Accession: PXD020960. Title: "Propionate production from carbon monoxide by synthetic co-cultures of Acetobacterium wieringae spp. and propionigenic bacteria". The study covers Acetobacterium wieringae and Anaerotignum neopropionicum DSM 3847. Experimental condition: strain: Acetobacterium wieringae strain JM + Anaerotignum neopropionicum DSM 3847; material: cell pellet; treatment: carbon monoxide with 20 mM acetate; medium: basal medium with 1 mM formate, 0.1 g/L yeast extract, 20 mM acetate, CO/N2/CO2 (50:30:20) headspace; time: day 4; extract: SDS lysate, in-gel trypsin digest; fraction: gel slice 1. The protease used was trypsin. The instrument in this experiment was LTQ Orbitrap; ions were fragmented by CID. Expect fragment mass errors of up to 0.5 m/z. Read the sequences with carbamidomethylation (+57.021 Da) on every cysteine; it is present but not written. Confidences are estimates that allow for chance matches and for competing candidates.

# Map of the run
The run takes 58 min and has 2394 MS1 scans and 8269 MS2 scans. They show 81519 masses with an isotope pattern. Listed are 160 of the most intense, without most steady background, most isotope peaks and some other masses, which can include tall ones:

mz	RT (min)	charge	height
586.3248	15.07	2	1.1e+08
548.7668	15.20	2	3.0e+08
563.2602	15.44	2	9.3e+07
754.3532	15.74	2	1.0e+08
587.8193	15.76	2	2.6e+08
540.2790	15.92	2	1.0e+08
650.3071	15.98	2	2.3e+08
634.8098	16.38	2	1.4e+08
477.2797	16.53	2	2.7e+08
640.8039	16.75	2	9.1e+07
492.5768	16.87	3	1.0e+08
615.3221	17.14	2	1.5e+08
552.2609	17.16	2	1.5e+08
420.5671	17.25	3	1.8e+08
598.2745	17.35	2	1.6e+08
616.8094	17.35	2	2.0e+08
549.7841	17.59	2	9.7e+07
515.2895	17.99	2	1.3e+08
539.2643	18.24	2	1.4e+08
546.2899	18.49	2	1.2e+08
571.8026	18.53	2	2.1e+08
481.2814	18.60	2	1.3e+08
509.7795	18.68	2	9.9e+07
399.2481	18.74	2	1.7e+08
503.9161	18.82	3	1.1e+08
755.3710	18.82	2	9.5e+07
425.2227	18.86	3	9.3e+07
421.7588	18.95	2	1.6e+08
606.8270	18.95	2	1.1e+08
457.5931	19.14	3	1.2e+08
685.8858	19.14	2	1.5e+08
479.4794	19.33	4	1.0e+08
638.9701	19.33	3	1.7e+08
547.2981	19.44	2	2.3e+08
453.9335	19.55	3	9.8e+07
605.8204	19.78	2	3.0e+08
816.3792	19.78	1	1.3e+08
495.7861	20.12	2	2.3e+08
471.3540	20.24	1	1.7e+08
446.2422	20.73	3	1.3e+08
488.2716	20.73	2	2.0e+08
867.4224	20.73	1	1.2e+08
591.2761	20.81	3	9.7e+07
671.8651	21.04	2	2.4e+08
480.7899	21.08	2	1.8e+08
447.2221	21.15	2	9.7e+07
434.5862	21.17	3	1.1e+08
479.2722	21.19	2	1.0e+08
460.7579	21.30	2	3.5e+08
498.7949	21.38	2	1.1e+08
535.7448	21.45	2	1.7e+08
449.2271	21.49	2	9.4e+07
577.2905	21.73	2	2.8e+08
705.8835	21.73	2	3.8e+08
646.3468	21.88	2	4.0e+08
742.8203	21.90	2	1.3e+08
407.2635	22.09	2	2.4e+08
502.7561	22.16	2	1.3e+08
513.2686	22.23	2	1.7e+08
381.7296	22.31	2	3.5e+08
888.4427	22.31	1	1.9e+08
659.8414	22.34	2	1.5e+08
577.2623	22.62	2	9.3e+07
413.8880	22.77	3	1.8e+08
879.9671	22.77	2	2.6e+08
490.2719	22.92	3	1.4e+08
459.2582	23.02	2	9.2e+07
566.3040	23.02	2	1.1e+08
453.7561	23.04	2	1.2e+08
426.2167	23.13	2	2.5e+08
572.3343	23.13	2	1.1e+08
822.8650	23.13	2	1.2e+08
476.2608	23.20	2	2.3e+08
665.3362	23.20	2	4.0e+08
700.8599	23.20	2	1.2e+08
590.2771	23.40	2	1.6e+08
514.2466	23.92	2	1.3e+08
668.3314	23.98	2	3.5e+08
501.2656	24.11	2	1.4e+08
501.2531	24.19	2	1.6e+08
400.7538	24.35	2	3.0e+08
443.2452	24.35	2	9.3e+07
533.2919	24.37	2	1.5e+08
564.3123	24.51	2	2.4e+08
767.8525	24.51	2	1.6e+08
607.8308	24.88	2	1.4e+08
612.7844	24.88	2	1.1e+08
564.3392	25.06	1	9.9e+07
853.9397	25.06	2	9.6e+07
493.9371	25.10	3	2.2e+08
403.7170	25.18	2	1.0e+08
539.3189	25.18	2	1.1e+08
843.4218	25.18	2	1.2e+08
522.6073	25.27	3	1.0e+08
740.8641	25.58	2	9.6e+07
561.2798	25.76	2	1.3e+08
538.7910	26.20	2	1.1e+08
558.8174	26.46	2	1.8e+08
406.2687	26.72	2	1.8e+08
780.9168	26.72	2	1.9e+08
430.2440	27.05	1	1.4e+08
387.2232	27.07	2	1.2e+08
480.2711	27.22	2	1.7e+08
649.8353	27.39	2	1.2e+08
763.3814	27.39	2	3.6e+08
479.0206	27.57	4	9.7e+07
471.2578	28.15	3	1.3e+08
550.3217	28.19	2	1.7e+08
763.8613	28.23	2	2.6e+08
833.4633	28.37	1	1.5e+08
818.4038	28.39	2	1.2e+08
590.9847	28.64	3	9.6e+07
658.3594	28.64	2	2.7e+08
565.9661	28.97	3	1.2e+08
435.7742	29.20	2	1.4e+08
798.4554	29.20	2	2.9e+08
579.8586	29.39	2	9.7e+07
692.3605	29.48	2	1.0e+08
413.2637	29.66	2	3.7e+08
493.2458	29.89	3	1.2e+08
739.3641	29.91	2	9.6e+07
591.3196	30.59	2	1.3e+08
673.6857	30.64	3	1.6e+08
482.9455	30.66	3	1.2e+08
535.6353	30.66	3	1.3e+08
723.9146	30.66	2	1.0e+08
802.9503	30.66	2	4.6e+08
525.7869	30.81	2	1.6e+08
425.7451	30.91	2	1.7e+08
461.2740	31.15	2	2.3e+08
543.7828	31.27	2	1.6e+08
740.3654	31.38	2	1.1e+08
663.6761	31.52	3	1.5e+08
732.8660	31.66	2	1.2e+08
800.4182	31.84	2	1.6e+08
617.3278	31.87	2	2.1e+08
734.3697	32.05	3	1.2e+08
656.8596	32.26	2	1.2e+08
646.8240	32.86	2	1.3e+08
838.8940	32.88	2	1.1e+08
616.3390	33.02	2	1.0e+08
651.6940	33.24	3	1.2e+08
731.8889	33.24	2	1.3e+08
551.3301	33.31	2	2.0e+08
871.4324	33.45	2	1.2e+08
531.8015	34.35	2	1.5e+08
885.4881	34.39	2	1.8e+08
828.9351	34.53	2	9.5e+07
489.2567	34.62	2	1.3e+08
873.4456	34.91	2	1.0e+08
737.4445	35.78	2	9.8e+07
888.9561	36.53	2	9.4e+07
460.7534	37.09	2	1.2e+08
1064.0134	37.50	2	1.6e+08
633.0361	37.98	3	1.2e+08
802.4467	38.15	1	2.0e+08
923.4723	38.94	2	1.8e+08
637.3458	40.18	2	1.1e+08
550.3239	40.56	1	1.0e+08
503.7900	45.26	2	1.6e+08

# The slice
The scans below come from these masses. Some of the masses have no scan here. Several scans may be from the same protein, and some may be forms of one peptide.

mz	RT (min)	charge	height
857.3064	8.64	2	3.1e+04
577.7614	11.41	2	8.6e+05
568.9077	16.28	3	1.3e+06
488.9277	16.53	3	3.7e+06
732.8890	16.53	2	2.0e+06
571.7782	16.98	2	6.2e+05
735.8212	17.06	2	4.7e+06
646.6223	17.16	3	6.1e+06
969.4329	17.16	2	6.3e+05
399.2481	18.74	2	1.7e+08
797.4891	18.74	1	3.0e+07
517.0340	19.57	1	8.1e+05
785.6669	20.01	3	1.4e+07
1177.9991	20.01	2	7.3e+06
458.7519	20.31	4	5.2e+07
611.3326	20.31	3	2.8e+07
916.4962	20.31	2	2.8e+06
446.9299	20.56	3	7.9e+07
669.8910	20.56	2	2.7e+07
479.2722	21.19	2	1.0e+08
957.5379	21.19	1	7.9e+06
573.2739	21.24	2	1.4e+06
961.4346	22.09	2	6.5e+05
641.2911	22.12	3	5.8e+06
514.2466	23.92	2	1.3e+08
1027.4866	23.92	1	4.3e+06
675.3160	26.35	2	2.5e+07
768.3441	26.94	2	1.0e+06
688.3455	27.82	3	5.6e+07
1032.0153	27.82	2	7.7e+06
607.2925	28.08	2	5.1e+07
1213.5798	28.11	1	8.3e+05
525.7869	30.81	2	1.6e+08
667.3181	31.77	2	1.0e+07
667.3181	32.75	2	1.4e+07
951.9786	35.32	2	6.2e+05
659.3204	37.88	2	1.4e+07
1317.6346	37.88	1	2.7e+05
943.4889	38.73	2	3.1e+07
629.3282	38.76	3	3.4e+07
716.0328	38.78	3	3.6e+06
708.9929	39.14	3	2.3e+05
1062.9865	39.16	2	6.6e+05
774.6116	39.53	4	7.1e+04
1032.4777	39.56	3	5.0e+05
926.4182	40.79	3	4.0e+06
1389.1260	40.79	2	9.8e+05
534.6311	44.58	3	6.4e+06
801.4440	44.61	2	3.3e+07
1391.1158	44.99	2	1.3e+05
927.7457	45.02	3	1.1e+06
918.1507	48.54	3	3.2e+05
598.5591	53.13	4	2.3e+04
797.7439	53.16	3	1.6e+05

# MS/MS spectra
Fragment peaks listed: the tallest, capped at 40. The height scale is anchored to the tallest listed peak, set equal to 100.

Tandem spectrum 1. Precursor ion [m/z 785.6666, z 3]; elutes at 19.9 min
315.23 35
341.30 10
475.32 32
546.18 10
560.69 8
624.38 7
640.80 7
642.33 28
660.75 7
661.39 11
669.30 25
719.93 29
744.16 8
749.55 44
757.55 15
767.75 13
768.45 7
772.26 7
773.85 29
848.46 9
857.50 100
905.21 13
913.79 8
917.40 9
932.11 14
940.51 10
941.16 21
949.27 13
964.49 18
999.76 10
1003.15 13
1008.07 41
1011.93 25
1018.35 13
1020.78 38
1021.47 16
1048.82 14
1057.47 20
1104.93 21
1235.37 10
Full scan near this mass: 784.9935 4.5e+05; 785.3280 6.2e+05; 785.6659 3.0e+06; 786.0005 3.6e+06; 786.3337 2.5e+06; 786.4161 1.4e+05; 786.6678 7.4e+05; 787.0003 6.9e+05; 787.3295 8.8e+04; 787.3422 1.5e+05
Identified fragments: 315.23 [y3]; 341.30 [b3]; 475.32 [y4]; 546.18 [y5]; 560.69 [y10 2+]; 624.38 [b6-H2O]; 640.80 [y11 2+]; 642.33 [b6]; 661.39 [y6]; 669.30 [y12 2+]; 719.93 [y13 2+]; 757.55 [b7]; 772.26 [y7-NH3]; 857.50 [y15 2+]; 913.79 [y16 2+]; 917.40 [b8]; 932.11 [b17-H2O 2+]; 941.16 [b17 2+]; 949.27 [y8]; 964.49 [y17 2+]; 1008.07 [y18 2+]; 1011.93 [b18-H2O 2+]; 1018.35 [b9]; 1020.78 [b18 2+]; 1057.47 [y19 2+ or b10-H2O]; 1104.93 [b20 2+]; 1235.37 [b11]
Possible peptides:
  IQVSTLDCTGCGNCQDACPAK (99%)

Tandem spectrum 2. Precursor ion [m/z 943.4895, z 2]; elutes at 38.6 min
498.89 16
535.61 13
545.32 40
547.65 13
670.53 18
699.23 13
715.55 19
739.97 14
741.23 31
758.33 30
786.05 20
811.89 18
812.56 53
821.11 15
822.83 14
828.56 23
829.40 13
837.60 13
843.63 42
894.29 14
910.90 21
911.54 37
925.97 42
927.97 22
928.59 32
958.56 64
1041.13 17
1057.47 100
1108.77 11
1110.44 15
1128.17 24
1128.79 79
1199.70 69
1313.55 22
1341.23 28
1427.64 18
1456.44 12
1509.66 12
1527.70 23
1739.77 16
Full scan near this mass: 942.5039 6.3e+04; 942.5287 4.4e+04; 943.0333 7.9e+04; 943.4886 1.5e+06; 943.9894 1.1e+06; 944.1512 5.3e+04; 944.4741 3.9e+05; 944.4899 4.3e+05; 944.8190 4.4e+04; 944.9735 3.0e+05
Identified fragments: 545.32 [y5]; 715.55 [y7]; 741.23 [b7-NH3]; 758.33 [b7]; 828.56 [y16-H2O 2+]; 837.60 [y16 2+]; 843.63 [y8]; 928.59 [b9]; 958.56 [y9]; 1057.47 [y10]; 1128.79 [y11]; 1199.70 [y12]; 1313.55 [y13]; 1427.64 [y14]; 1456.44 [b14]; 1509.66 [b15-H2O]; 1527.70 [b15]; 1739.77 [b17]
Possible peptides:
  IVDMNNAAVDQGIDALVK (99%)

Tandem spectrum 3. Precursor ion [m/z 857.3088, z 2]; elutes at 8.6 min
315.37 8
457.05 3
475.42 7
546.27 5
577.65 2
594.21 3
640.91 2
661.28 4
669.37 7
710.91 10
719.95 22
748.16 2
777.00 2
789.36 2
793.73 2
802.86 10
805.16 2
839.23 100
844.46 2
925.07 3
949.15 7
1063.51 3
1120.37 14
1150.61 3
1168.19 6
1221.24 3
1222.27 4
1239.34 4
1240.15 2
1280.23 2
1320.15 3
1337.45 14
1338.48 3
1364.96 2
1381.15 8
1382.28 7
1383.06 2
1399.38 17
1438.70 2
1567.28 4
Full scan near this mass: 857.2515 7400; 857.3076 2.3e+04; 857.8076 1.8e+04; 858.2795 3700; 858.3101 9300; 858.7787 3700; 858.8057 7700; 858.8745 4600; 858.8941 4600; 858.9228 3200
Compared with scan 1, the neutral mass is about 641.37 Da lighter. The peaks in common include scan 1's y3, y5, y6, y11 2+, y12 2+ and y13 2+. Shifted by that mass: that scan's b11 to 594.21 (b5 here).
Identified fragments: 315.37 [y3]; 457.05 [y4-H2O]; 546.27 [y5]; 594.21 [b5]; 640.91 [y11 2+]; 661.28 [y6]; 669.37 [y12 2+]; 710.91 [y13-H2O 2+]; 719.95 [y13 2+]; 748.16 [b7-NH3]; 789.36 [y7]; 925.07 [b8]; 1063.51 [y9]; 1120.37 [y10]; 1168.19 [b10]; 1221.24 [b11-H2O]; 1222.27 [b11-NH3]; 1239.34 [b11]; 1240.15 [b11 iso1]; 1337.45 [y12]; 1338.48 [y12 iso1]; 1399.38 [b12]; 1567.28 [b14]
Possible peptides:
  DCTGCGNCQDACPAK (99%)

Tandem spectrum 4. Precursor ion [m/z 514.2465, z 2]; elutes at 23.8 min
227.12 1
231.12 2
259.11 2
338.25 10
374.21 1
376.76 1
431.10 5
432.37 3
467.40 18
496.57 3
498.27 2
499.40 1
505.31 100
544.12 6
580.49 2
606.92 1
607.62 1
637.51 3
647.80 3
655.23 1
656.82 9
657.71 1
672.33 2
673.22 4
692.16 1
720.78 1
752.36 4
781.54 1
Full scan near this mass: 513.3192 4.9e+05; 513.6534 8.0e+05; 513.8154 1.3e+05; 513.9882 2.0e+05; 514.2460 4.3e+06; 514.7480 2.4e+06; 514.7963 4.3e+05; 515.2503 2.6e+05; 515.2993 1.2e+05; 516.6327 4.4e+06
Identified fragments: 259.11 [b2-NH3]; 338.25 [y2]; 467.40 [y3]; 505.31 [parent-H2O 2+]; 637.51 [y5]; 752.36 [y6]
Possible peptides:
  QFDGLEYR (99%)

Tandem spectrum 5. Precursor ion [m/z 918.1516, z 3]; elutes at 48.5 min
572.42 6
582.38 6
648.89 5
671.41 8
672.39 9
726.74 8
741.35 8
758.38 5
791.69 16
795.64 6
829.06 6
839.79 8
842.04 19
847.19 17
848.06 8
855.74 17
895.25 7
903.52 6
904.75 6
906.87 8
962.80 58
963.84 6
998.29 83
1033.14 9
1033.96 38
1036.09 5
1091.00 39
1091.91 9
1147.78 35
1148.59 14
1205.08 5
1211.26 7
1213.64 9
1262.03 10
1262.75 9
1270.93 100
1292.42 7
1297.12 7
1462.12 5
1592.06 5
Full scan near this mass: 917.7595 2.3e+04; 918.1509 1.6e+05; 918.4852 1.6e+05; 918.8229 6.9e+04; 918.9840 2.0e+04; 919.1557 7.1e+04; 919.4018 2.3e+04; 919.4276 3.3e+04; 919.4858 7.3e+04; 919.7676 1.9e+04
Identified fragments: 572.42 [y5]; 648.89 [y12 2+]; 671.41 [y6]; 741.35 [b7-NH3]; 758.38 [b7]; 791.69 [y15 2+]; 855.74 [y16 2+]; 962.80 [y18 2+]; 998.29 [y19 2+]; 1033.96 [y20 2+]; 1091.00 [b21 2+ or y21 2+]; 1147.78 [y22 2+]; 1262.03 [y24-H2O 2+ or y24-NH3 2+]; 1270.93 [y24 2+]
Possible peptides:
  IVDMNNAAVDQGIDALVKVDVPAAWK (90%)

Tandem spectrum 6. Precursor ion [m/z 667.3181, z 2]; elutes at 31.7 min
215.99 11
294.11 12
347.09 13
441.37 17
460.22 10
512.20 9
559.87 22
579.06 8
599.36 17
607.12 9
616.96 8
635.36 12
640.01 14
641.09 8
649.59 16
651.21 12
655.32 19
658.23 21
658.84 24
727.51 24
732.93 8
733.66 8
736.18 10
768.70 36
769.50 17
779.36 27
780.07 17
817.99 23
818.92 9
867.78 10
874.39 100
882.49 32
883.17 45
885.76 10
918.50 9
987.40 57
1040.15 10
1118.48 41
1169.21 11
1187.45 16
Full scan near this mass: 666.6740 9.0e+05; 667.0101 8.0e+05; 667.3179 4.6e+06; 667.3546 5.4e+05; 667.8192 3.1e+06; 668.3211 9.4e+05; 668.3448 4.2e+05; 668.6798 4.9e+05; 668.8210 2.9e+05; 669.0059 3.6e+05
Identified fragments: 215.99 [b2]; 294.11 [y2]; 347.09 [b3]; 460.22 [b4]; 512.20 [y4]; 559.87 [y9 2+]; 599.36 [y5]; 607.12 [b5]; 616.96 [y10 2+]; 658.23 [parent-H2O 2+]; 874.39 [y7]; 987.40 [y8]; 1118.48 [y9]; 1187.45 [b10]
Possible peptides:
  TNMIM[Oxidation]QSAFFK (99%)

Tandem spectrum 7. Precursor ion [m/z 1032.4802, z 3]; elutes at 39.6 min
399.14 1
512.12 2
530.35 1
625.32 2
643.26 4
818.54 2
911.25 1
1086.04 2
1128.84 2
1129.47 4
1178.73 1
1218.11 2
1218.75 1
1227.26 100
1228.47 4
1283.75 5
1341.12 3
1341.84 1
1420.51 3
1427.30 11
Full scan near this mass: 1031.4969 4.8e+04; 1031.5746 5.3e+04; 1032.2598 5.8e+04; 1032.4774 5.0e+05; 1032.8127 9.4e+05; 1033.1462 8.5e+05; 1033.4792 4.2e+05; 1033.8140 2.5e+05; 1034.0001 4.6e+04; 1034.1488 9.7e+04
Identified fragments: 643.26 [b6]; 1129.47 [y21 2+]; 1227.26 [y23 2+]; 1283.75 [y24 2+]; 1341.12 [y25 2+]; 1420.51 [y13]; 1427.30 [y27 2+]
Possible peptides:
  LEGDDIPVSTFTGVEDGTFMSGSSAYEKR (90%)

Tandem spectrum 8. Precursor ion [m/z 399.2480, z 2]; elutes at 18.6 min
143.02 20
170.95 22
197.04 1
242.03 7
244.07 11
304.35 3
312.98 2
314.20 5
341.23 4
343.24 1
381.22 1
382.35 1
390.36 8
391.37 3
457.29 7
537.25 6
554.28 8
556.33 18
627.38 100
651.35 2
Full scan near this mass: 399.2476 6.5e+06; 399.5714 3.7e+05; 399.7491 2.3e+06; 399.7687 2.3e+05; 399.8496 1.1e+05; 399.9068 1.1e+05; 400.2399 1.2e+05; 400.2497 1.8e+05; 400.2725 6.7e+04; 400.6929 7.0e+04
Identified fragments: 143.02 [a2]; 170.95 [b2]; 242.03 [b3]; 244.07 [y2]; 314.20 [y6 2+]; 341.23 [b4]; 343.24 [y3]; 390.36 [parent-H2O 2+]; 457.29 [y4]; 537.25 [b6-NH3]; 554.28 [b6]; 556.33 [y5]; 627.38 [y6]; 651.35 [b7]
Possible peptides:
  GIAVNVPK (99%)

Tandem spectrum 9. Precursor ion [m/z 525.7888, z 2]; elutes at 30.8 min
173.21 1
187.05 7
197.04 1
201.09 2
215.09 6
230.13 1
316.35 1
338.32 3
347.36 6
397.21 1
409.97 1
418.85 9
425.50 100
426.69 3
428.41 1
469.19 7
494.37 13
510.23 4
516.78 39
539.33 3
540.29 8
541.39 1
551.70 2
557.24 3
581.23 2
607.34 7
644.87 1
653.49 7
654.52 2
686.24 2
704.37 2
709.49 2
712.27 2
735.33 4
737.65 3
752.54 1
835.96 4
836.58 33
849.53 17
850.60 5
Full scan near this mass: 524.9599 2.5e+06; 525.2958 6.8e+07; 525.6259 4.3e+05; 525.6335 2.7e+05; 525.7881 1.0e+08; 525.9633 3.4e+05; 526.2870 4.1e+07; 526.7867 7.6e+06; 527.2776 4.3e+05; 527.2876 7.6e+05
Identified fragments: 187.05 [a2]; 215.09 [b2]; 347.36 [y3]; 418.85 [y7 2+]; 494.37 [y4]; 516.78 [parent-H2O 2+]; 539.33 [b5-H2O]; 540.29 [b5-NH3]; 541.39 [b5-NH3 iso1]; 557.24 [b5]; 607.34 [y5]; 735.33 [y6]; 836.58 [y7]
Possible peptides:
  TITQLFGDR (90%)

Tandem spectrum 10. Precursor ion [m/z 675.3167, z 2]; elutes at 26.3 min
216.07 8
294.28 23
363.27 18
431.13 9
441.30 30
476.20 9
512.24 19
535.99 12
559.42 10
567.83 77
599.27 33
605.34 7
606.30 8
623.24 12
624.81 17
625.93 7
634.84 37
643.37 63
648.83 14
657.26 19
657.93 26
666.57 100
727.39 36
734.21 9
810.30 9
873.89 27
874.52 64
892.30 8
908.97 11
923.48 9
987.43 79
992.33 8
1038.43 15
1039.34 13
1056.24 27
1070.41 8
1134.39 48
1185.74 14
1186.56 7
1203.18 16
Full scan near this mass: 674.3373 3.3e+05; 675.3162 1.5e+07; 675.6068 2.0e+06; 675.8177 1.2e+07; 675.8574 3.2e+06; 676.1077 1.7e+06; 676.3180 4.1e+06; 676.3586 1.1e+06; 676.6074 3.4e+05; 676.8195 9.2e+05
Against scan 6, this peptide measures about 16.00 Da heavier. The peaks in common include that scan's b2, y2, y4, y5, y7 and y8. Moved by the same mass, divided by the ion's charge: scan 6's b3 to 363.27, b4 to 476.20, b5 to 623.24, y9 to 1134.39, y9 2+ to 567.83.
Identified fragments: 216.07 [b2]; 294.28 [y2]; 363.27 [b3]; 441.30 [y3]; 476.20 [b4]; 512.24 [y4]; 567.83 [y9 2+]; 599.27 [y5]; 605.34 [b5-H2O]; 606.30 [b5-NH3]; 623.24 [b5]; 624.81 [y10 2+]; 666.57 [parent-H2O 2+]; 727.39 [y6]; 734.21 [b6-NH3]; 810.30 [a7]; 874.52 [y7]; 892.30 [b8-NH3]; 987.43 [y8]; 1038.43 [b9-H2O]; 1056.24 [b9]; 1134.39 [y9]
Possible peptides:
  TNM[Oxidation]IM[Oxidation]QSAFFK (99%)

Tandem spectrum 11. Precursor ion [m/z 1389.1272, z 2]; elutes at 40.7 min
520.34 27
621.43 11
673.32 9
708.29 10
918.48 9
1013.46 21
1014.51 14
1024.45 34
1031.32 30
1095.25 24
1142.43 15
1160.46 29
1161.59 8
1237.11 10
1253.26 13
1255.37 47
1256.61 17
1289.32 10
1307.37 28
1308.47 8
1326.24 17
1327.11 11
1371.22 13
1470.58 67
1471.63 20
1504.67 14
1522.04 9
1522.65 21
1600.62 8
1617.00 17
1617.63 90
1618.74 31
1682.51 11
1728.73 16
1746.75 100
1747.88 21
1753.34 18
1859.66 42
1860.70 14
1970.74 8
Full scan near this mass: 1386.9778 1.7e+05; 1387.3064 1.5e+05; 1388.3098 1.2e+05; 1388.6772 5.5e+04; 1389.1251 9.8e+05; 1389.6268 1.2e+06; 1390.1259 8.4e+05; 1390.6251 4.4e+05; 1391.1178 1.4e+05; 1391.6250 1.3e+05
Identified fragments: 520.34 [y4]; 621.43 [y5]; 708.29 [b6]; 918.48 [b8]; 1013.46 [b9-H2O]; 1014.51 [b9-H2O iso1]; 1024.45 [y9]; 1031.32 [b9]; 1095.25 [y10]; 1142.43 [b10-H2O]; 1160.46 [b10]; 1161.59 [b10 iso1]; 1253.26 [y22 2+]; 1255.37 [y11]; 1289.32 [b11-H2O]; 1307.37 [b11]; 1308.47 [b11 iso1]; 1326.24 [y12]; 1327.11 [y12 iso1]; 1470.58 [y14]; 1471.63 [y14 iso1]; 1504.67 [b14-H2O]; 1522.65 [b14]; 1600.62 [y15-NH3]; 1617.63 [y15]; 1618.74 [y15 iso1]; 1682.51 [b15]; 1728.73 [y16-H2O]; 1746.75 [y16]; 1747.88 [y16 iso1]; 1859.66 [y17]; 1860.70 [y17 iso1]; 1970.74 [b18]
Possible peptides:
  GSQFCQPLLEFSGACAGCGETPYIK (99%)

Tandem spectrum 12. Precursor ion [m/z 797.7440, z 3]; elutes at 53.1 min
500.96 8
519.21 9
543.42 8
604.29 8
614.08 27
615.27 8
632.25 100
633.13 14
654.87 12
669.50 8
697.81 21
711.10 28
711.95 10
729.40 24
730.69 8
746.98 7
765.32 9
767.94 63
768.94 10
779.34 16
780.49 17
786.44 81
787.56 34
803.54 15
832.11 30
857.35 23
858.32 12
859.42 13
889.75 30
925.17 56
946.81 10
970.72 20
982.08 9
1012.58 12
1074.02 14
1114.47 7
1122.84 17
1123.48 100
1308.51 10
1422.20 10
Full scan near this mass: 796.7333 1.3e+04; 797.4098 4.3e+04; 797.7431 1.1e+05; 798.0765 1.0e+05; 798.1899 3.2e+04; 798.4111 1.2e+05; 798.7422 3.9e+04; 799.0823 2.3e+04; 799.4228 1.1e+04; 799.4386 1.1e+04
Identified fragments: 543.42 [y5]; 654.87 [b11 2+]; 729.40 [y7]; 730.69 [y20 3+]; 767.94 [b13 2+]; 786.44 [y8]; 787.56 [y8 iso1]; 803.54 [b14 2+]; 832.11 [b15 2+]; 857.35 [y9]; 858.32 [y9 iso1]; 889.75 [b16 2+]; 925.17 [b17 2+]; 970.72 [y10]; 1074.02 [b20 2+]; 1123.48 [b21 2+]; 1308.51 [b11]
Possible peptides:
  MADTIENYLKEIIAGDAPEAVK (90%)

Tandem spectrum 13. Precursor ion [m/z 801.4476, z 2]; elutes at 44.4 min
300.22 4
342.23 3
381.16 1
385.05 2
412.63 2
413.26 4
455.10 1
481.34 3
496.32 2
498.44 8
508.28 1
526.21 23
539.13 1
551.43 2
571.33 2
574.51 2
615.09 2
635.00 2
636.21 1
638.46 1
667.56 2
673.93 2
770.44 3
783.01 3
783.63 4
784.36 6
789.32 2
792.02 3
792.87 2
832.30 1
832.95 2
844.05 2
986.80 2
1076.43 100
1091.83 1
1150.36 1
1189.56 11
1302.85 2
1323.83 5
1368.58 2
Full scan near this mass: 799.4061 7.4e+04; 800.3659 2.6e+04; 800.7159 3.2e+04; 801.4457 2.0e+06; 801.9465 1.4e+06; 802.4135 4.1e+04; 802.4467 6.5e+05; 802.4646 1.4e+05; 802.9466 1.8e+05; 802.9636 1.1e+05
Identified fragments: 300.22 [b3]; 381.16 [y3]; 385.05 [a4]; 413.26 [b4]; 481.34 [y9-H2O 2+]; 498.44 [a5]; 526.21 [b5]; 1076.43 [y10]; 1189.56 [y11]
Possible peptides:
  LADIIPIEDAVAFSK (99%)

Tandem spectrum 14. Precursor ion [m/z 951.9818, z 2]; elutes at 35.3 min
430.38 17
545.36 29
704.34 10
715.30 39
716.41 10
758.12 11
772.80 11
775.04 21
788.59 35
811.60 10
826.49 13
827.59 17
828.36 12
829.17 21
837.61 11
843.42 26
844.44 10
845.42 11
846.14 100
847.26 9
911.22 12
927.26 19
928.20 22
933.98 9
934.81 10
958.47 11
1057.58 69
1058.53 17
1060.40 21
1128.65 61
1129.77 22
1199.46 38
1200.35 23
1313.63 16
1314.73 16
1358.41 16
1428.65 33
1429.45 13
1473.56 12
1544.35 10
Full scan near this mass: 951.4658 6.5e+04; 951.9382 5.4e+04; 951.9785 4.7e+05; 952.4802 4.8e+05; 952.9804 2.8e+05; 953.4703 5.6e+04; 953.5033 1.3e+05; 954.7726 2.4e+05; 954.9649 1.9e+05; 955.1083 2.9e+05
Relative to scan 2, this peptide measures about 16.98 Da heavier. Shared peaks include scan 2's y5, y7, y8, y9, y10, y11 and y12. Moved by the same mass: scan 2's b7 to 775.04, b14 to 1473.56.
Identified fragments: 430.38 [y4]; 545.36 [y5]; 704.34 [b6]; 715.30 [y7]; 716.41 [y7 iso1]; 758.12 [b7-NH3]; 775.04 [b7]; 788.59 [y15 2+]; 826.49 [y8-NH3]; 829.17 [b8-NH3]; 843.42 [y8]; 844.44 [y8 iso1]; 846.14 [b8 or y16 2+]; 927.26 [b9-H2O]; 928.20 [b9-NH3]; 958.47 [y9]; 1057.58 [y10]; 1058.53 [y10 iso1]; 1060.40 [b10]; 1128.65 [y11]; 1129.77 [y11 iso1]; 1199.46 [y12]; 1200.35 [y12 iso1]; 1358.41 [b13]; 1428.65 [y14]; 1429.45 [y14 iso1]; 1473.56 [b14]
Possible peptides:
  IVDM[Oxidation]NN[Deamidated]AAVDQGIDALVK (55%)
  IVDM[Oxidation]N[Deamidated]NAAVDQGIDALVK (40%)
Same sequence; the site is what is uncertain.

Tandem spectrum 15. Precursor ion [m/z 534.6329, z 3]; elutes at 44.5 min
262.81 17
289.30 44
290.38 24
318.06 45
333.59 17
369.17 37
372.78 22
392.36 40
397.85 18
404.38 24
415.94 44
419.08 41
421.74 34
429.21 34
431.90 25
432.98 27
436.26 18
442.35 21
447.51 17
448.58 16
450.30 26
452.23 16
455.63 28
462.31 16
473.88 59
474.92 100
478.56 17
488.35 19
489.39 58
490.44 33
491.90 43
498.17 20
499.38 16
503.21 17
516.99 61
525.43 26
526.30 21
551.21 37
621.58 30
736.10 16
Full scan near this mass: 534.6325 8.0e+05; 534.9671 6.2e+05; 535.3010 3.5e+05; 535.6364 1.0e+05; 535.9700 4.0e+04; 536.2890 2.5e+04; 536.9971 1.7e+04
Identified fragments: 369.17 [y7 2+ or b7 2+]; 452.23 [y4]; 551.21 [y5]
Possible peptides:
  LADIIPIEDAVAFSK (90%)

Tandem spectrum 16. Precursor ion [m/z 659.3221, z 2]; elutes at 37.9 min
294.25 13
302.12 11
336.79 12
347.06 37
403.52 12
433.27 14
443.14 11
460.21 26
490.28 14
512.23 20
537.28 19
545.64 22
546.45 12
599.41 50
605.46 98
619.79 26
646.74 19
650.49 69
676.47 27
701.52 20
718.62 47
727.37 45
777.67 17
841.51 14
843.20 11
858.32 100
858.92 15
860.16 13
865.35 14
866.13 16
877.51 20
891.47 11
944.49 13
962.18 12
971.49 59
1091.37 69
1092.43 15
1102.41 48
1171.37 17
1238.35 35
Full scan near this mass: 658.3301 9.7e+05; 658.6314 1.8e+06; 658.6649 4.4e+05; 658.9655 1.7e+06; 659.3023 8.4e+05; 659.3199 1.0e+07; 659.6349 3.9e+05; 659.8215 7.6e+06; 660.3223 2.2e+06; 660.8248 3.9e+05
Compared with scan 6, the neutral mass is about 15.99 Da lighter. Shared peaks include scan 6's b3, b4, y2, y4 and y5. Shifted by that mass: scan 6's b10 to 1171.37, y7 to 858.32, y8 to 971.49, y9 to 1102.41.
Identified fragments: 294.25 [y2]; 347.06 [b3]; 443.14 [b4-NH3]; 460.21 [b4]; 512.23 [y4]; 599.41 [y5]; 650.49 [parent-H2O 2+]; 727.37 [y6]; 858.32 [y7]; 877.51 [b8]; 971.49 [y8]; 1102.41 [y9]; 1171.37 [b10]
Possible peptides:
  TNMIMQSAFFK (99%)

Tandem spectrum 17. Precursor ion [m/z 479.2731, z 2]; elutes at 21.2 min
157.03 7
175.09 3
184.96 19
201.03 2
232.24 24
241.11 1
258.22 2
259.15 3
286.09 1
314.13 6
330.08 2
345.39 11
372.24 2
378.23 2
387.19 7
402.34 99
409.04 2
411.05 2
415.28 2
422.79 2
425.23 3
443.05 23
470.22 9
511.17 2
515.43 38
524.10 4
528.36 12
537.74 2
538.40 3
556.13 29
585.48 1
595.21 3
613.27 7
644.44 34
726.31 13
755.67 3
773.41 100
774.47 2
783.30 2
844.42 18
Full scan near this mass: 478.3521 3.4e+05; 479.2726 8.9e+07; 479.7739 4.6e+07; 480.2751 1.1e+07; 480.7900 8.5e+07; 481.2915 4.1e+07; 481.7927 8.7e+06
Identified fragments: 175.09 [y1]; 184.96 [b2]; 232.24 [y2]; 258.22 [y5 2+]; 314.13 [b3]; 345.39 [y3]; 387.19 [y7 2+]; 402.34 [y4]; 415.28 [a4]; 425.23 [b4-H2O]; 443.05 [b4]; 470.22 [parent-H2O 2+]; 515.43 [y5]; 528.36 [a5]; 538.40 [b5-H2O]; 556.13 [b5]; 595.21 [b6-H2O]; 613.27 [b6]; 644.44 [y6]; 726.31 [b7]; 773.41 [y7]; 774.47 [y7 iso1]; 783.30 [b8]; 844.42 [y8]
Possible peptides:
  IAEEIGLGR (99%)

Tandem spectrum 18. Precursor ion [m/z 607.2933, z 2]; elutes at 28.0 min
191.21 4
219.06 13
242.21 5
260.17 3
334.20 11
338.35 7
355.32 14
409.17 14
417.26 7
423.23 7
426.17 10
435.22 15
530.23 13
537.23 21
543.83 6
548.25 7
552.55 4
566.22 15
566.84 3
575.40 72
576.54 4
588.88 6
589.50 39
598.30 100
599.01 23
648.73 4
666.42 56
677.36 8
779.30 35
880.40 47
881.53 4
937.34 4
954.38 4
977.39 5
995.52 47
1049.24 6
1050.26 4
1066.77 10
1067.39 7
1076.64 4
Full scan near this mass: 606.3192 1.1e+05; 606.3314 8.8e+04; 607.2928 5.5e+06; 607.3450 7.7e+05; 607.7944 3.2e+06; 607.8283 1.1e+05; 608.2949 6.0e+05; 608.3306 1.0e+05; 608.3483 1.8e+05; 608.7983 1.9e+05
Identified fragments: 191.21 [a2]; 219.06 [b2]; 242.21 [y2-H2O]; 260.17 [y2]; 334.20 [b3]; 417.26 [b4-H2O]; 423.23 [y3]; 435.22 [b4]; 530.23 [b5-H2O]; 537.23 [y4]; 548.25 [b5]; 598.30 [parent-H2O 2+]; 666.42 [y5]; 677.36 [b6]; 779.30 [y6]; 880.40 [y7]; 881.53 [y7 iso1]; 937.34 [b8-NH3]; 954.38 [b8]; 977.39 [y8-H2O]; 995.52 [y8]; 1066.77 [y9]; 1067.39 [b9]
Possible peptides:
  M[Oxidation]ADTIENYLK (99%)

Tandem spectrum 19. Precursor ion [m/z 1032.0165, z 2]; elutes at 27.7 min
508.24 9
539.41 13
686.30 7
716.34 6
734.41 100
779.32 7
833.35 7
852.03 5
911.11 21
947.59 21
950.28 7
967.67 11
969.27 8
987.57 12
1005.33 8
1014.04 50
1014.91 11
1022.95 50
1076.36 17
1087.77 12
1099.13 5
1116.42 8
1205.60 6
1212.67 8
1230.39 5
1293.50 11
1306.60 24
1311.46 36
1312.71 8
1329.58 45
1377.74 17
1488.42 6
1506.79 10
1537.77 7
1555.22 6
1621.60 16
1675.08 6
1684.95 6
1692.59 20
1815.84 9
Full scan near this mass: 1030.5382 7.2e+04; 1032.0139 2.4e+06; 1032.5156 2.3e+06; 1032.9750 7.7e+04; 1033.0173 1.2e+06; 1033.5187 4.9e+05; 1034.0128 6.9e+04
Identified fragments: 508.24 [y4]; 686.30 [b6]; 716.34 [y6-H2O]; 734.41 [y6]; 833.35 [y7]; 852.03 [b15 2+]; 911.11 [y16 2+]; 947.59 [y8]; 967.67 [y17 2+]; 969.27 [b9-H2O]; 987.57 [b9]; 1022.95 [parent-H2O 2+]; 1076.36 [y9]; 1116.42 [b10]; 1205.60 [y10]; 1212.67 [b11-H2O]; 1230.39 [b11]; 1306.60 [y11]; 1311.46 [b12-H2O]; 1312.71 [b12-NH3]; 1329.58 [b12]; 1377.74 [y12]; 1506.79 [y13]; 1537.77 [b14-H2O]; 1621.60 [y14]; 1684.95 [b15-H2O]; 1692.59 [y15]; 1815.84 [b16]
Possible peptides:
  ELKADEATEENVPEFITK (99%)

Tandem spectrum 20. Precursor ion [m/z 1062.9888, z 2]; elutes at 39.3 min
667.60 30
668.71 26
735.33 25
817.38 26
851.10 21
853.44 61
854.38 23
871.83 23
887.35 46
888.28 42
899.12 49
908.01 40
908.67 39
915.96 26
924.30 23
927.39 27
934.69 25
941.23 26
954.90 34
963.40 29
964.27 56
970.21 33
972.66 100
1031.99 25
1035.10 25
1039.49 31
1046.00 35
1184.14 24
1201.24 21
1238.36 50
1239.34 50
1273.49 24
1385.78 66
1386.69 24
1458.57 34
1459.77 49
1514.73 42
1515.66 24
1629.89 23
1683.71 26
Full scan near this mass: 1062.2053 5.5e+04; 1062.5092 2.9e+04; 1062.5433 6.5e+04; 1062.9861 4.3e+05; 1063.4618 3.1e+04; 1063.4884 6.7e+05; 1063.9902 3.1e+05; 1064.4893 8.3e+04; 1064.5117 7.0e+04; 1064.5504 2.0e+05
Identified fragments: 667.60 [b8]; 853.44 [b9]; 854.38 [b9 iso1]; 887.35 [y7]; 908.01 [b18 2+]; 924.30 [b10]; 972.66 [b19 2+]; 1201.24 [y10]; 1385.78 [b14]; 1386.69 [b14 iso1]; 1458.57 [y12]; 1514.73 [b15]; 1515.66 [b15 iso1]; 1629.89 [b16]; 1683.71 [y15]
Possible peptides:
  NAAGKGPAWANSLFEDNAEY (99%)

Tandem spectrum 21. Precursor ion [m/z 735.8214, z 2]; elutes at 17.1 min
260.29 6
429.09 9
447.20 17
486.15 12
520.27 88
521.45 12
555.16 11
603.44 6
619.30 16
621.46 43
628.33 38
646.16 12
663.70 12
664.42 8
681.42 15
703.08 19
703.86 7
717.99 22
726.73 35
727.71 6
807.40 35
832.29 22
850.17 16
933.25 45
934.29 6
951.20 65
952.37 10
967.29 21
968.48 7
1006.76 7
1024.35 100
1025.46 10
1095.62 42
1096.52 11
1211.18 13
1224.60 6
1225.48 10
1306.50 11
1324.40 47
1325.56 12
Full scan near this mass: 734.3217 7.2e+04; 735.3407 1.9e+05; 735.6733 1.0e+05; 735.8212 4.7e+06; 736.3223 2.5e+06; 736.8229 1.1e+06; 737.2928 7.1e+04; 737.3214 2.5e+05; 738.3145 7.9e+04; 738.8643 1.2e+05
Compared with scan 11, this peptide measures about 1306.61 Da lighter. The peaks in common include scan 11's y4, y5, y9 and y10.
Identified fragments: 260.29 [y2]; 429.09 [b5-H2O]; 447.20 [b5]; 486.15 [b6-H2O]; 520.27 [y4]; 521.45 [y4 iso1]; 603.44 [y5-H2O]; 619.30 [y11-H2O 2+]; 621.46 [y5]; 628.33 [y11 2+]; 646.16 [b7-H2O]; 663.70 [y12 2+]; 703.08 [b8-H2O]; 726.73 [parent-H2O 2+]; 807.40 [y7]; 832.29 [b9-H2O]; 850.17 [b9]; 933.25 [b10-H2O]; 934.29 [b10-H2O iso1]; 951.20 [b10]; 952.37 [b10 iso1]; 967.29 [y8]; 968.48 [y8 iso1]; 1024.35 [y9]; 1025.46 [y9 iso1]; 1095.62 [y10]; 1096.52 [y10 iso1]; 1211.18 [b12]; 1306.50 [b13-H2O]; 1324.40 [b13]; 1325.56 [b13 iso1]
Possible peptides:
  SGACAGCGETPYIK (99%)

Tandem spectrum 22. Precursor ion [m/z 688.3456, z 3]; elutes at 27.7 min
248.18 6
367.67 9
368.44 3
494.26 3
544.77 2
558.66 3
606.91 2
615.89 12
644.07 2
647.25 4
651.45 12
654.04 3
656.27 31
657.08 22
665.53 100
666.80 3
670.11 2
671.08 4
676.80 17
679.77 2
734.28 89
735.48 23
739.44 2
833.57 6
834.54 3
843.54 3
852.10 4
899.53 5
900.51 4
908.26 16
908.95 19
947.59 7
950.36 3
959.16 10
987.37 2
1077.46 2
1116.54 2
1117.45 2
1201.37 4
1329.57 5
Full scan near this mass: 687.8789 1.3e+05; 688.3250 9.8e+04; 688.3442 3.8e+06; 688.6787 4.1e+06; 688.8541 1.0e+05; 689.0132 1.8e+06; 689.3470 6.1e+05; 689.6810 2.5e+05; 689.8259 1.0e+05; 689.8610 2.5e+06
Same neutral mass as scan 19, at another charge and at about the same time. Recurring here: scan 19's b9, b10, b12, b15 2+, y6, y7 and y8.
Identified fragments: 248.18 [y2]; 367.67 [y6 2+]; 494.26 [b9 2+]; 558.66 [b10 2+]; 606.91 [b11-H2O 2+]; 615.89 [b11 2+]; 654.04 [y11 2+]; 656.27 [b12-H2O 2+]; 665.53 [b12 2+]; 734.28 [y6]; 739.44 [b7-H2O]; 833.57 [y7]; 834.54 [y7 iso1]; 852.10 [b15 2+]; 899.53 [b16-H2O 2+]; 908.26 [b16 2+]; 947.59 [y8]; 959.16 [b17 2+]; 987.37 [b9]; 1116.54 [b10]; 1329.57 [b12]
Possible peptides:
  ELKADEATEENVPEFITK (90%)

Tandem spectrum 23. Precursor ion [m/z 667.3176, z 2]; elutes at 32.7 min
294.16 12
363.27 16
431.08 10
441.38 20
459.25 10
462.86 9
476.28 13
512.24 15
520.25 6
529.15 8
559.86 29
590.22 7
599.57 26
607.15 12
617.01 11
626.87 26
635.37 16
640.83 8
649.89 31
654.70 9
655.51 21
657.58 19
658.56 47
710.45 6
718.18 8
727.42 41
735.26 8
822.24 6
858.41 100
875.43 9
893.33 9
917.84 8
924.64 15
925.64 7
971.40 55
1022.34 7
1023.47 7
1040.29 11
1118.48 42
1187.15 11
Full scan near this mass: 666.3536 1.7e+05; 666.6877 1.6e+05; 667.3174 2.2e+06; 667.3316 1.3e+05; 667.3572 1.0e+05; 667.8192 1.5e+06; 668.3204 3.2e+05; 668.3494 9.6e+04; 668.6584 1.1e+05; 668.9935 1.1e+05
The same precursor as scan 6. A modification may sit on another residue here, which would move the fragments between the two sites. Recurring here: that scan's b5, y2, y4, y9, y9 2+ and y10 2+.
Identified fragments: 294.16 [y2]; 363.27 [b3]; 441.38 [y3]; 459.25 [b4-NH3]; 476.28 [b4]; 512.24 [y4]; 559.86 [y9 2+]; 590.22 [b5-NH3]; 607.15 [b5]; 617.01 [y10 2+]; 658.56 [parent-H2O 2+]; 710.45 [y6-NH3]; 718.18 [b6-NH3]; 727.42 [y6]; 735.26 [b6]; 822.24 [b7]; 858.41 [y7]; 875.43 [b8-H2O]; 893.33 [b8]; 971.40 [y8]; 1022.34 [b9-H2O]; 1040.29 [b9]; 1118.48 [y9]
Possible peptides:
  TNM[Oxidation]IMQSAFFK (99%)

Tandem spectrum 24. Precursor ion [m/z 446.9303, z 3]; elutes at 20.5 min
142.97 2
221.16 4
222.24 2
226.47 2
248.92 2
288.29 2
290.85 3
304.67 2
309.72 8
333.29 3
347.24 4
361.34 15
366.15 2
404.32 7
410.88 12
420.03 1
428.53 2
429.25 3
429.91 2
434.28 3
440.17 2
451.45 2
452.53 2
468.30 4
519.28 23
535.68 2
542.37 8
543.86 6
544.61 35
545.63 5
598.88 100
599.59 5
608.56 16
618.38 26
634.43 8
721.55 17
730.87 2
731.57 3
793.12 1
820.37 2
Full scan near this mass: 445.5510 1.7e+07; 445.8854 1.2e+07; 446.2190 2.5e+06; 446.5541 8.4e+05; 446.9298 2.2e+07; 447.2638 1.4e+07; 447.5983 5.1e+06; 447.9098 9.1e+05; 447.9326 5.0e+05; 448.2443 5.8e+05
Identified fragments: 309.72 [y6 2+]; 333.29 [y3]; 361.34 [b7 2+]; 366.15 [y7 2+]; 404.32 [y4]; 410.88 [b8 2+]; 468.30 [b9 2+]; 519.28 [y5]; 542.37 [y10 2+]; 598.88 [y11 2+]; 608.56 [b6]; 618.38 [y6]; 634.43 [y12 2+]; 721.55 [b7]; 731.57 [y7]
Possible peptides:
  AAIRPVLVDAGEK (99%)

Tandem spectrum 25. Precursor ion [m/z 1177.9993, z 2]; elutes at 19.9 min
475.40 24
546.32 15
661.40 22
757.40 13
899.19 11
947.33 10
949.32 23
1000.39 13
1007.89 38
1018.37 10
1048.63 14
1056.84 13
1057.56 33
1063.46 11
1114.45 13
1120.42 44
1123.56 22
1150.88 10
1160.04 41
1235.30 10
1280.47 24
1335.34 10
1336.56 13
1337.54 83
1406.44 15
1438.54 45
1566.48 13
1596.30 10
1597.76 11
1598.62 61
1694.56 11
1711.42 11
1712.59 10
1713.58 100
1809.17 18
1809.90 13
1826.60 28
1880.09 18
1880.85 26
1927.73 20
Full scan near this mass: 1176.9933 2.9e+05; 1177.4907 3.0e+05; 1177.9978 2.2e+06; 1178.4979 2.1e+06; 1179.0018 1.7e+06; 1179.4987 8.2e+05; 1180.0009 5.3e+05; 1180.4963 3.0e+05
Same neutral mass as scan 1, at another charge and at about the same time. The peaks in common include scan 1's b7, b9, b11, y4, y5, y6, y8 and y18 2+.
Identified fragments: 475.40 [y4]; 546.32 [y5]; 661.40 [y6]; 757.40 [b7]; 949.32 [y8]; 1000.39 [b9-H2O]; 1007.89 [y18 2+]; 1018.37 [b9]; 1048.63 [y19-H2O 2+]; 1057.56 [y19 2+ or b10-H2O]; 1063.46 [y9]; 1120.42 [y10]; 1235.30 [b11]; 1280.47 [y11]; 1337.54 [y12]; 1406.44 [b13]; 1438.54 [y13]; 1566.48 [b14]; 1598.62 [y14]; 1694.56 [b15]; 1713.58 [y15]; 1809.90 [b16]; 1826.60 [y16]; 1880.85 [b17]; 1927.73 [y17]
Possible peptides:
  IQVSTLDCTGCGNCQDACPAK (99%)

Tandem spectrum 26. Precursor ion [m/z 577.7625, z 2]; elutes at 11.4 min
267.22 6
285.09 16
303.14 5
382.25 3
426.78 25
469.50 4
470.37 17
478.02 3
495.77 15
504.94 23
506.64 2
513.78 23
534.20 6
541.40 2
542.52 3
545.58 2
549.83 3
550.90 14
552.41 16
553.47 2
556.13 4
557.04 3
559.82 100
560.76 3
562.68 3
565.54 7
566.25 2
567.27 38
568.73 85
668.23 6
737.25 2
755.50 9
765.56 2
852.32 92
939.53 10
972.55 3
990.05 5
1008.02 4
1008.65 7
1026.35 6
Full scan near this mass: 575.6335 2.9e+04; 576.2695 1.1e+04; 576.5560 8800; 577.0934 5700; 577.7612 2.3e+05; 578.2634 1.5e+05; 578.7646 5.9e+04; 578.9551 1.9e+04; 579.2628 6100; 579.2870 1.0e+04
Identified fragments: 285.09 [b4-H2O]; 303.14 [b4]; 382.25 [b5-H2O]; 426.78 [y7 2+]; 470.37 [y3 or y8 2+]; 504.94 [y9-H2O 2+]; 513.78 [y9 2+]; 567.27 [y4]; 568.73 [parent-H2O 2+]; 668.23 [y5]; 737.25 [y6-H2O]; 755.50 [y6]; 852.32 [y7]; 939.53 [y8]; 1026.35 [y9]
Possible peptides:
  GASSPSTPYCK (99%)

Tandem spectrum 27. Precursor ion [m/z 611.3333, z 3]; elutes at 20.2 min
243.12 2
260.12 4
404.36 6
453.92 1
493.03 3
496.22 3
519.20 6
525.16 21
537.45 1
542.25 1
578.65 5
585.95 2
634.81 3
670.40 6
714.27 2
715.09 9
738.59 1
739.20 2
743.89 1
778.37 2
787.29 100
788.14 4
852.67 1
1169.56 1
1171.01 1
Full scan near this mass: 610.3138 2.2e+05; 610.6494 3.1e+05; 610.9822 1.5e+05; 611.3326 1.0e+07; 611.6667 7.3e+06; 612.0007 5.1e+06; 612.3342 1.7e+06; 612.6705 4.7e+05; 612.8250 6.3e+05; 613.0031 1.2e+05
Relative to scan 24, the neutral mass is about 493.21 Da heavier. Shared peaks include scan 24's y4, y5 and y12 2+. Moved by the same mass, divided by the ion's charge: that scan's b9 2+ to 715.09 (b13 2+ here).
Identified fragments: 260.12 [b2]; 404.36 [y4]; 519.20 [y5]; 525.16 [y15 3+]; 578.65 [y16 3+]; 634.81 [y12 2+]; 714.27 [y7-NH3]; 715.09 [b13 2+]; 787.29 [y15 2+]
Possible peptides:
  VCPHAAIRPVLVDAGEK (90%)

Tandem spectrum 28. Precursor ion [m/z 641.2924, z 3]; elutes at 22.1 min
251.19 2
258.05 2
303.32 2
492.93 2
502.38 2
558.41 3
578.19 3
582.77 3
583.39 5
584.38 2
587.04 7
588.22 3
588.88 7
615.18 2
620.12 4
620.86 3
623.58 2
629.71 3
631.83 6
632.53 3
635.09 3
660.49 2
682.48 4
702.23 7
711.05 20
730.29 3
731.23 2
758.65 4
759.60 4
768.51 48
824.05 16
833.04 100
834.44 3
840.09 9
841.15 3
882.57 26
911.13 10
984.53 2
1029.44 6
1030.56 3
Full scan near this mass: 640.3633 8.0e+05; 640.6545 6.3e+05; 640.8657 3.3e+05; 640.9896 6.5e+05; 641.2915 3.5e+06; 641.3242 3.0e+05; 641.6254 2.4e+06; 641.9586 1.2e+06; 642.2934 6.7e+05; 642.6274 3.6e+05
Identified fragments: 258.05 [b3]; 502.38 [b5]; 558.41 [y10 2+]; 578.19 [y4-NH3]; 631.83 [y11 2+]; 682.48 [y12 2+]; 711.05 [y13 2+]; 768.51 [y14 2+]; 824.05 [y15-H2O 2+]; 833.04 [y15 2+]; 840.09 [y7]; 841.15 [y7 iso1]; 882.57 [y16 2+]; 911.13 [y17 2+]; 984.53 [y9]
Possible peptides:
  TGVEDGTFMSGSSAYEKR (99%)

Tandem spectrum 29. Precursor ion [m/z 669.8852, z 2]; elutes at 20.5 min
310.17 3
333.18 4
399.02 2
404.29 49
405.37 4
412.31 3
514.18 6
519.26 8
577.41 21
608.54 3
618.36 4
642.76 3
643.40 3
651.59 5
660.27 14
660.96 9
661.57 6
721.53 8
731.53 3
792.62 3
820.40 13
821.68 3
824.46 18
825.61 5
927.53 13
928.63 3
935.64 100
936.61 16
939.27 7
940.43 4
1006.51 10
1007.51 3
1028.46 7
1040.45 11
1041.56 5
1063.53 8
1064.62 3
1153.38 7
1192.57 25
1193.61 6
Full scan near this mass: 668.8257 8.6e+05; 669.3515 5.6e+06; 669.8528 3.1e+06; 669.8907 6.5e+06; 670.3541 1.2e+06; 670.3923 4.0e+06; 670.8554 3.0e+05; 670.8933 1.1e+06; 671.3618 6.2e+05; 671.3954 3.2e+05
Same neutral mass as scan 24, in a different charge state and at about the same time. The peaks in common include scan 24's b6, b7, y3, y4, y5, y6 and y7.
Identified fragments: 333.18 [y3]; 404.29 [y4]; 405.37 [y4 iso1]; 412.31 [b4]; 519.26 [y5]; 608.54 [b6]; 618.36 [y6]; 660.96 [parent-H2O 2+]; 721.53 [b7]; 731.53 [y7]; 792.62 [a8]; 820.40 [b8]; 927.53 [y9]; 928.63 [y9 iso1]; 935.64 [b9]; 936.61 [b9 iso1]; 1006.51 [b10]; 1007.51 [b10 iso1]; 1063.53 [b11]; 1064.62 [b11 iso1]; 1192.57 [b12]; 1193.61 [b12 iso1]
Possible peptides:
  AAIRPVLVDAGEK (90%)

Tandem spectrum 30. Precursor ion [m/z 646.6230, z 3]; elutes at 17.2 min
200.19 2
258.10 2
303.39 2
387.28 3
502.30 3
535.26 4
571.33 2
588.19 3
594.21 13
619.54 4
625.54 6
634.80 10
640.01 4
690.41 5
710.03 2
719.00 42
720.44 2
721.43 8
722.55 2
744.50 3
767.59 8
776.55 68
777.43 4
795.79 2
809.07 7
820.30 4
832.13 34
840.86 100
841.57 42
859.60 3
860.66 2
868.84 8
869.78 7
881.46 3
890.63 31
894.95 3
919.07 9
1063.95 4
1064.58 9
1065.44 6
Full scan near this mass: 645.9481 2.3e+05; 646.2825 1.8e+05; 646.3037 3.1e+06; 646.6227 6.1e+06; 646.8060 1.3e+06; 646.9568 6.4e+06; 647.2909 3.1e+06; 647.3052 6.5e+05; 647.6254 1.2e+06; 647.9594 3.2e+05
Compared with scan 28, the neutral mass is about 15.99 Da heavier. The peaks in common include that scan's b3 and b5. Moved by the same mass, divided by the ion's charge: that scan's y11 2+ to 640.01, y12 2+ to 690.41, y13 2+ to 719.00, y14 2+ to 776.55, y15 2+ to 840.86.
Identified fragments: 258.10 [b3]; 303.39 [y2]; 387.28 [b4]; 502.30 [b5]; 594.21 [y16 3+]; 640.01 [y11 2+]; 690.41 [y12 2+]; 719.00 [y13 2+]; 767.59 [y14-H2O 2+]; 776.55 [y14 2+]; 832.13 [y15-H2O 2+]; 840.86 [y15 2+]; 881.46 [y16-H2O 2+]; 890.63 [y16 2+]; 919.07 [y17 2+]
Possible peptides:
  TGVEDGTFM[Oxidation]SGSSAYEKR (99%)

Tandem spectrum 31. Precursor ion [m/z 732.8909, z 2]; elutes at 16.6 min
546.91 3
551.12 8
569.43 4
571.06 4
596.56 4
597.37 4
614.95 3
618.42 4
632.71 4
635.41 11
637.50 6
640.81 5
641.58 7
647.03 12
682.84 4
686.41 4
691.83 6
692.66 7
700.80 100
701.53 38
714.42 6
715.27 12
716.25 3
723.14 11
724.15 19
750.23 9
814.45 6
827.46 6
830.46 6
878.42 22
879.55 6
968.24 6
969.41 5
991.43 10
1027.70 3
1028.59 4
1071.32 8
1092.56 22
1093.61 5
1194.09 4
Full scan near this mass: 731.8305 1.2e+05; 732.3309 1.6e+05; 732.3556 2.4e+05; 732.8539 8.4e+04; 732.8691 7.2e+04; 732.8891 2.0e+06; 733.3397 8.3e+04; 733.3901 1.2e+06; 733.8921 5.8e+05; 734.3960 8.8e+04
Identified fragments: 546.91 [y9 2+]; 569.43 [b6-H2O]; 635.41 [y5]; 647.03 [y11 2+]; 715.27 [b7]; 716.25 [b7 iso1]; 724.15 [parent-H2O 2+]; 750.23 [y6]; 830.46 [b8]; 878.42 [y7]; 879.55 [y7 iso1]; 991.43 [y8]; 1092.56 [y9]; 1093.61 [y9 iso1]
Possible peptides:
  ATTVTIKDNLM[Oxidation]NK (99%)

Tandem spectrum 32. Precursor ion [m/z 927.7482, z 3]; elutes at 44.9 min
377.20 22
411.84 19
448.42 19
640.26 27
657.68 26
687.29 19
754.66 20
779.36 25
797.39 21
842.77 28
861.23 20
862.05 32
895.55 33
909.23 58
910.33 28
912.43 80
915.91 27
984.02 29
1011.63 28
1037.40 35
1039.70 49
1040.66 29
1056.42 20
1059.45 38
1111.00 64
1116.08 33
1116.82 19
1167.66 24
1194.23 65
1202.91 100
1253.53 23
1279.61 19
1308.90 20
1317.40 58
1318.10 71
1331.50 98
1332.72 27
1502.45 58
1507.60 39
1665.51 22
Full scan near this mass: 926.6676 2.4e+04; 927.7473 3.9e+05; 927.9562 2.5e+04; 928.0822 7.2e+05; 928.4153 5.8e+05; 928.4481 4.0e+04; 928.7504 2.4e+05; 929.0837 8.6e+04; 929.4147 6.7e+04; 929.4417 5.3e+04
Identified fragments: 377.20 [y3]; 640.26 [y11 2+]; 687.29 [b13 2+]; 779.36 [b8-H2O]; 797.39 [b8 or y14 2+]; 862.05 [b16 2+]; 912.43 [y8]; 984.02 [y17-H2O 2+]; 1037.40 [b19 2+]; 1056.42 [b10-NH3]; 1059.45 [y9]; 1111.00 [b20 2+]; 1116.08 [y10]; 1167.66 [b21 2+]; 1194.23 [b22-H2O 2+]; 1202.91 [b22 2+]; 1253.53 [b23 2+]; 1279.61 [y11]; 1308.90 [b24-H2O 2+]; 1318.10 [b24 2+]; 1502.45 [b14]; 1665.51 [b15]
Possible peptides:
  GPAWANSLFEDNAEYGFGM[Oxidation]M[Oxidation]LATEK (90%)

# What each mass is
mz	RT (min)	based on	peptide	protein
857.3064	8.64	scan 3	DCTGCGNCQDACPAK	nifJ
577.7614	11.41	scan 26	GASSPSTPYCK	nifJ
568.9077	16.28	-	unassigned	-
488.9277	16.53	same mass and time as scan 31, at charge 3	ATTVTIKDNLM[Oxidation]NK	nifJ
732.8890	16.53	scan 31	ATTVTIKDNLM[Oxidation]NK	nifJ
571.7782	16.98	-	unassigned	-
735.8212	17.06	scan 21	SGACAGCGETPYIK	nifJ
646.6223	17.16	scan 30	TGVEDGTFM[Oxidation]SGSSAYEKR	nifJ
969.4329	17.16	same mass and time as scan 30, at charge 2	TGVEDGTFM[Oxidation]SGSSAYEKR	nifJ
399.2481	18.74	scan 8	GIAVNVPK	nifJ
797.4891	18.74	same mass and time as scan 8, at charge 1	GIAVNVPK	nifJ
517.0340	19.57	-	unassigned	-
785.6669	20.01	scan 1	IQVSTLDCTGCGNCQDACPAK	nifJ
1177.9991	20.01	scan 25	IQVSTLDCTGCGNCQDACPAK	nifJ
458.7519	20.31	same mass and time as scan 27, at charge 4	VCPHAAIRPVLVDAGEK	nifJ
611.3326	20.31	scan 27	VCPHAAIRPVLVDAGEK	nifJ
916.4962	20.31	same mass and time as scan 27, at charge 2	VCPHAAIRPVLVDAGEK	nifJ
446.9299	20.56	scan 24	AAIRPVLVDAGEK	nifJ
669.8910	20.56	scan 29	AAIRPVLVDAGEK	nifJ
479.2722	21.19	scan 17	IAEEIGLGR	nifJ
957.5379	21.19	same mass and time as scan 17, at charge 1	IAEEIGLGR	nifJ
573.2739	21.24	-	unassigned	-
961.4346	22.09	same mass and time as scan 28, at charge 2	TGVEDGTFMSGSSAYEKR	nifJ
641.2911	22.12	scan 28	TGVEDGTFMSGSSAYEKR	nifJ
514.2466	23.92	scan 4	QFDGLEYR	nifJ
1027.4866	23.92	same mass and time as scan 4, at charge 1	QFDGLEYR	nifJ
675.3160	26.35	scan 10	TNM[Oxidation]IM[Oxidation]QSAFFK	nifJ
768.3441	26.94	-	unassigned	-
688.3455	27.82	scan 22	ELKADEATEENVPEFITK	nifJ
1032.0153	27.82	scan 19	ELKADEATEENVPEFITK	nifJ
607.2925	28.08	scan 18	M[Oxidation]ADTIENYLK	nifJ
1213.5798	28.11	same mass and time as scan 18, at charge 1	M[Oxidation]ADTIENYLK	nifJ
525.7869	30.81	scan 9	TITQLFGDR	nifJ
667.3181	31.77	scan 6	TNMIM[Oxidation]QSAFFK	nifJ
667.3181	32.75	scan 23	TNM[Oxidation]IMQSAFFK	nifJ
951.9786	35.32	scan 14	IVDM[Oxidation]NN[Deamidated]AAVDQGIDALVK (site uncertain)	nifJ
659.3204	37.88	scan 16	TNMIMQSAFFK	nifJ
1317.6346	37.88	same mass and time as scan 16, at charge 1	TNMIMQSAFFK	nifJ
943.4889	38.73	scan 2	IVDMNNAAVDQGIDALVK	nifJ
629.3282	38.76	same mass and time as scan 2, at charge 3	IVDMNNAAVDQGIDALVK	nifJ
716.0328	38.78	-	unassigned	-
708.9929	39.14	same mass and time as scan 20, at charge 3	NAAGKGPAWANSLFEDNAEY	nifJ
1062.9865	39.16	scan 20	NAAGKGPAWANSLFEDNAEY	nifJ
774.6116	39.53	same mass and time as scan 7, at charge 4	LEGDDIPVSTFTGVEDGTFMSGSSAYEKR	nifJ
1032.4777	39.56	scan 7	LEGDDIPVSTFTGVEDGTFMSGSSAYEKR	nifJ
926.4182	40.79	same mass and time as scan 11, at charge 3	GSQFCQPLLEFSGACAGCGETPYIK	nifJ
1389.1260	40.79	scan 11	GSQFCQPLLEFSGACAGCGETPYIK	nifJ
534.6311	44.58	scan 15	LADIIPIEDAVAFSK	nifJ
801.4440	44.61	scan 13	LADIIPIEDAVAFSK	nifJ
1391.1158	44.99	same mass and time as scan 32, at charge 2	GPAWANSLFEDNAEYGFGM[Oxidation]M[Oxidation]LATEK	nifJ
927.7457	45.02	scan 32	GPAWANSLFEDNAEYGFGM[Oxidation]M[Oxidation]LATEK	nifJ
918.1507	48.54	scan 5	IVDMNNAAVDQGIDALVKVDVPAAWK	nifJ
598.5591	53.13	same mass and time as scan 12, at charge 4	MADTIENYLKEIIAGDAPEAVK	nifJ
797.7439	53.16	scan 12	MADTIENYLKEIIAGDAPEAVK	nifJ

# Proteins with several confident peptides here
- Scans 1, 2, 3, 4, 5, 6, 7, 8, 9, 10, 11, 12, 13, 14, 15, 16, 17, 18, 19, 20, 21, 22, 23, 24, 25, 26, 27, 28, 29, 30, 31 and 32: 23 peptides of Pyruvate:ferredoxin oxidoreductase (nifJ, A0A1F2PLS7). These scans cover residues 547-555, 557-582, 596-639, 647-683, 698-714, 730-758, 780-792, 797-830 and 844-906 of its 1174 residues.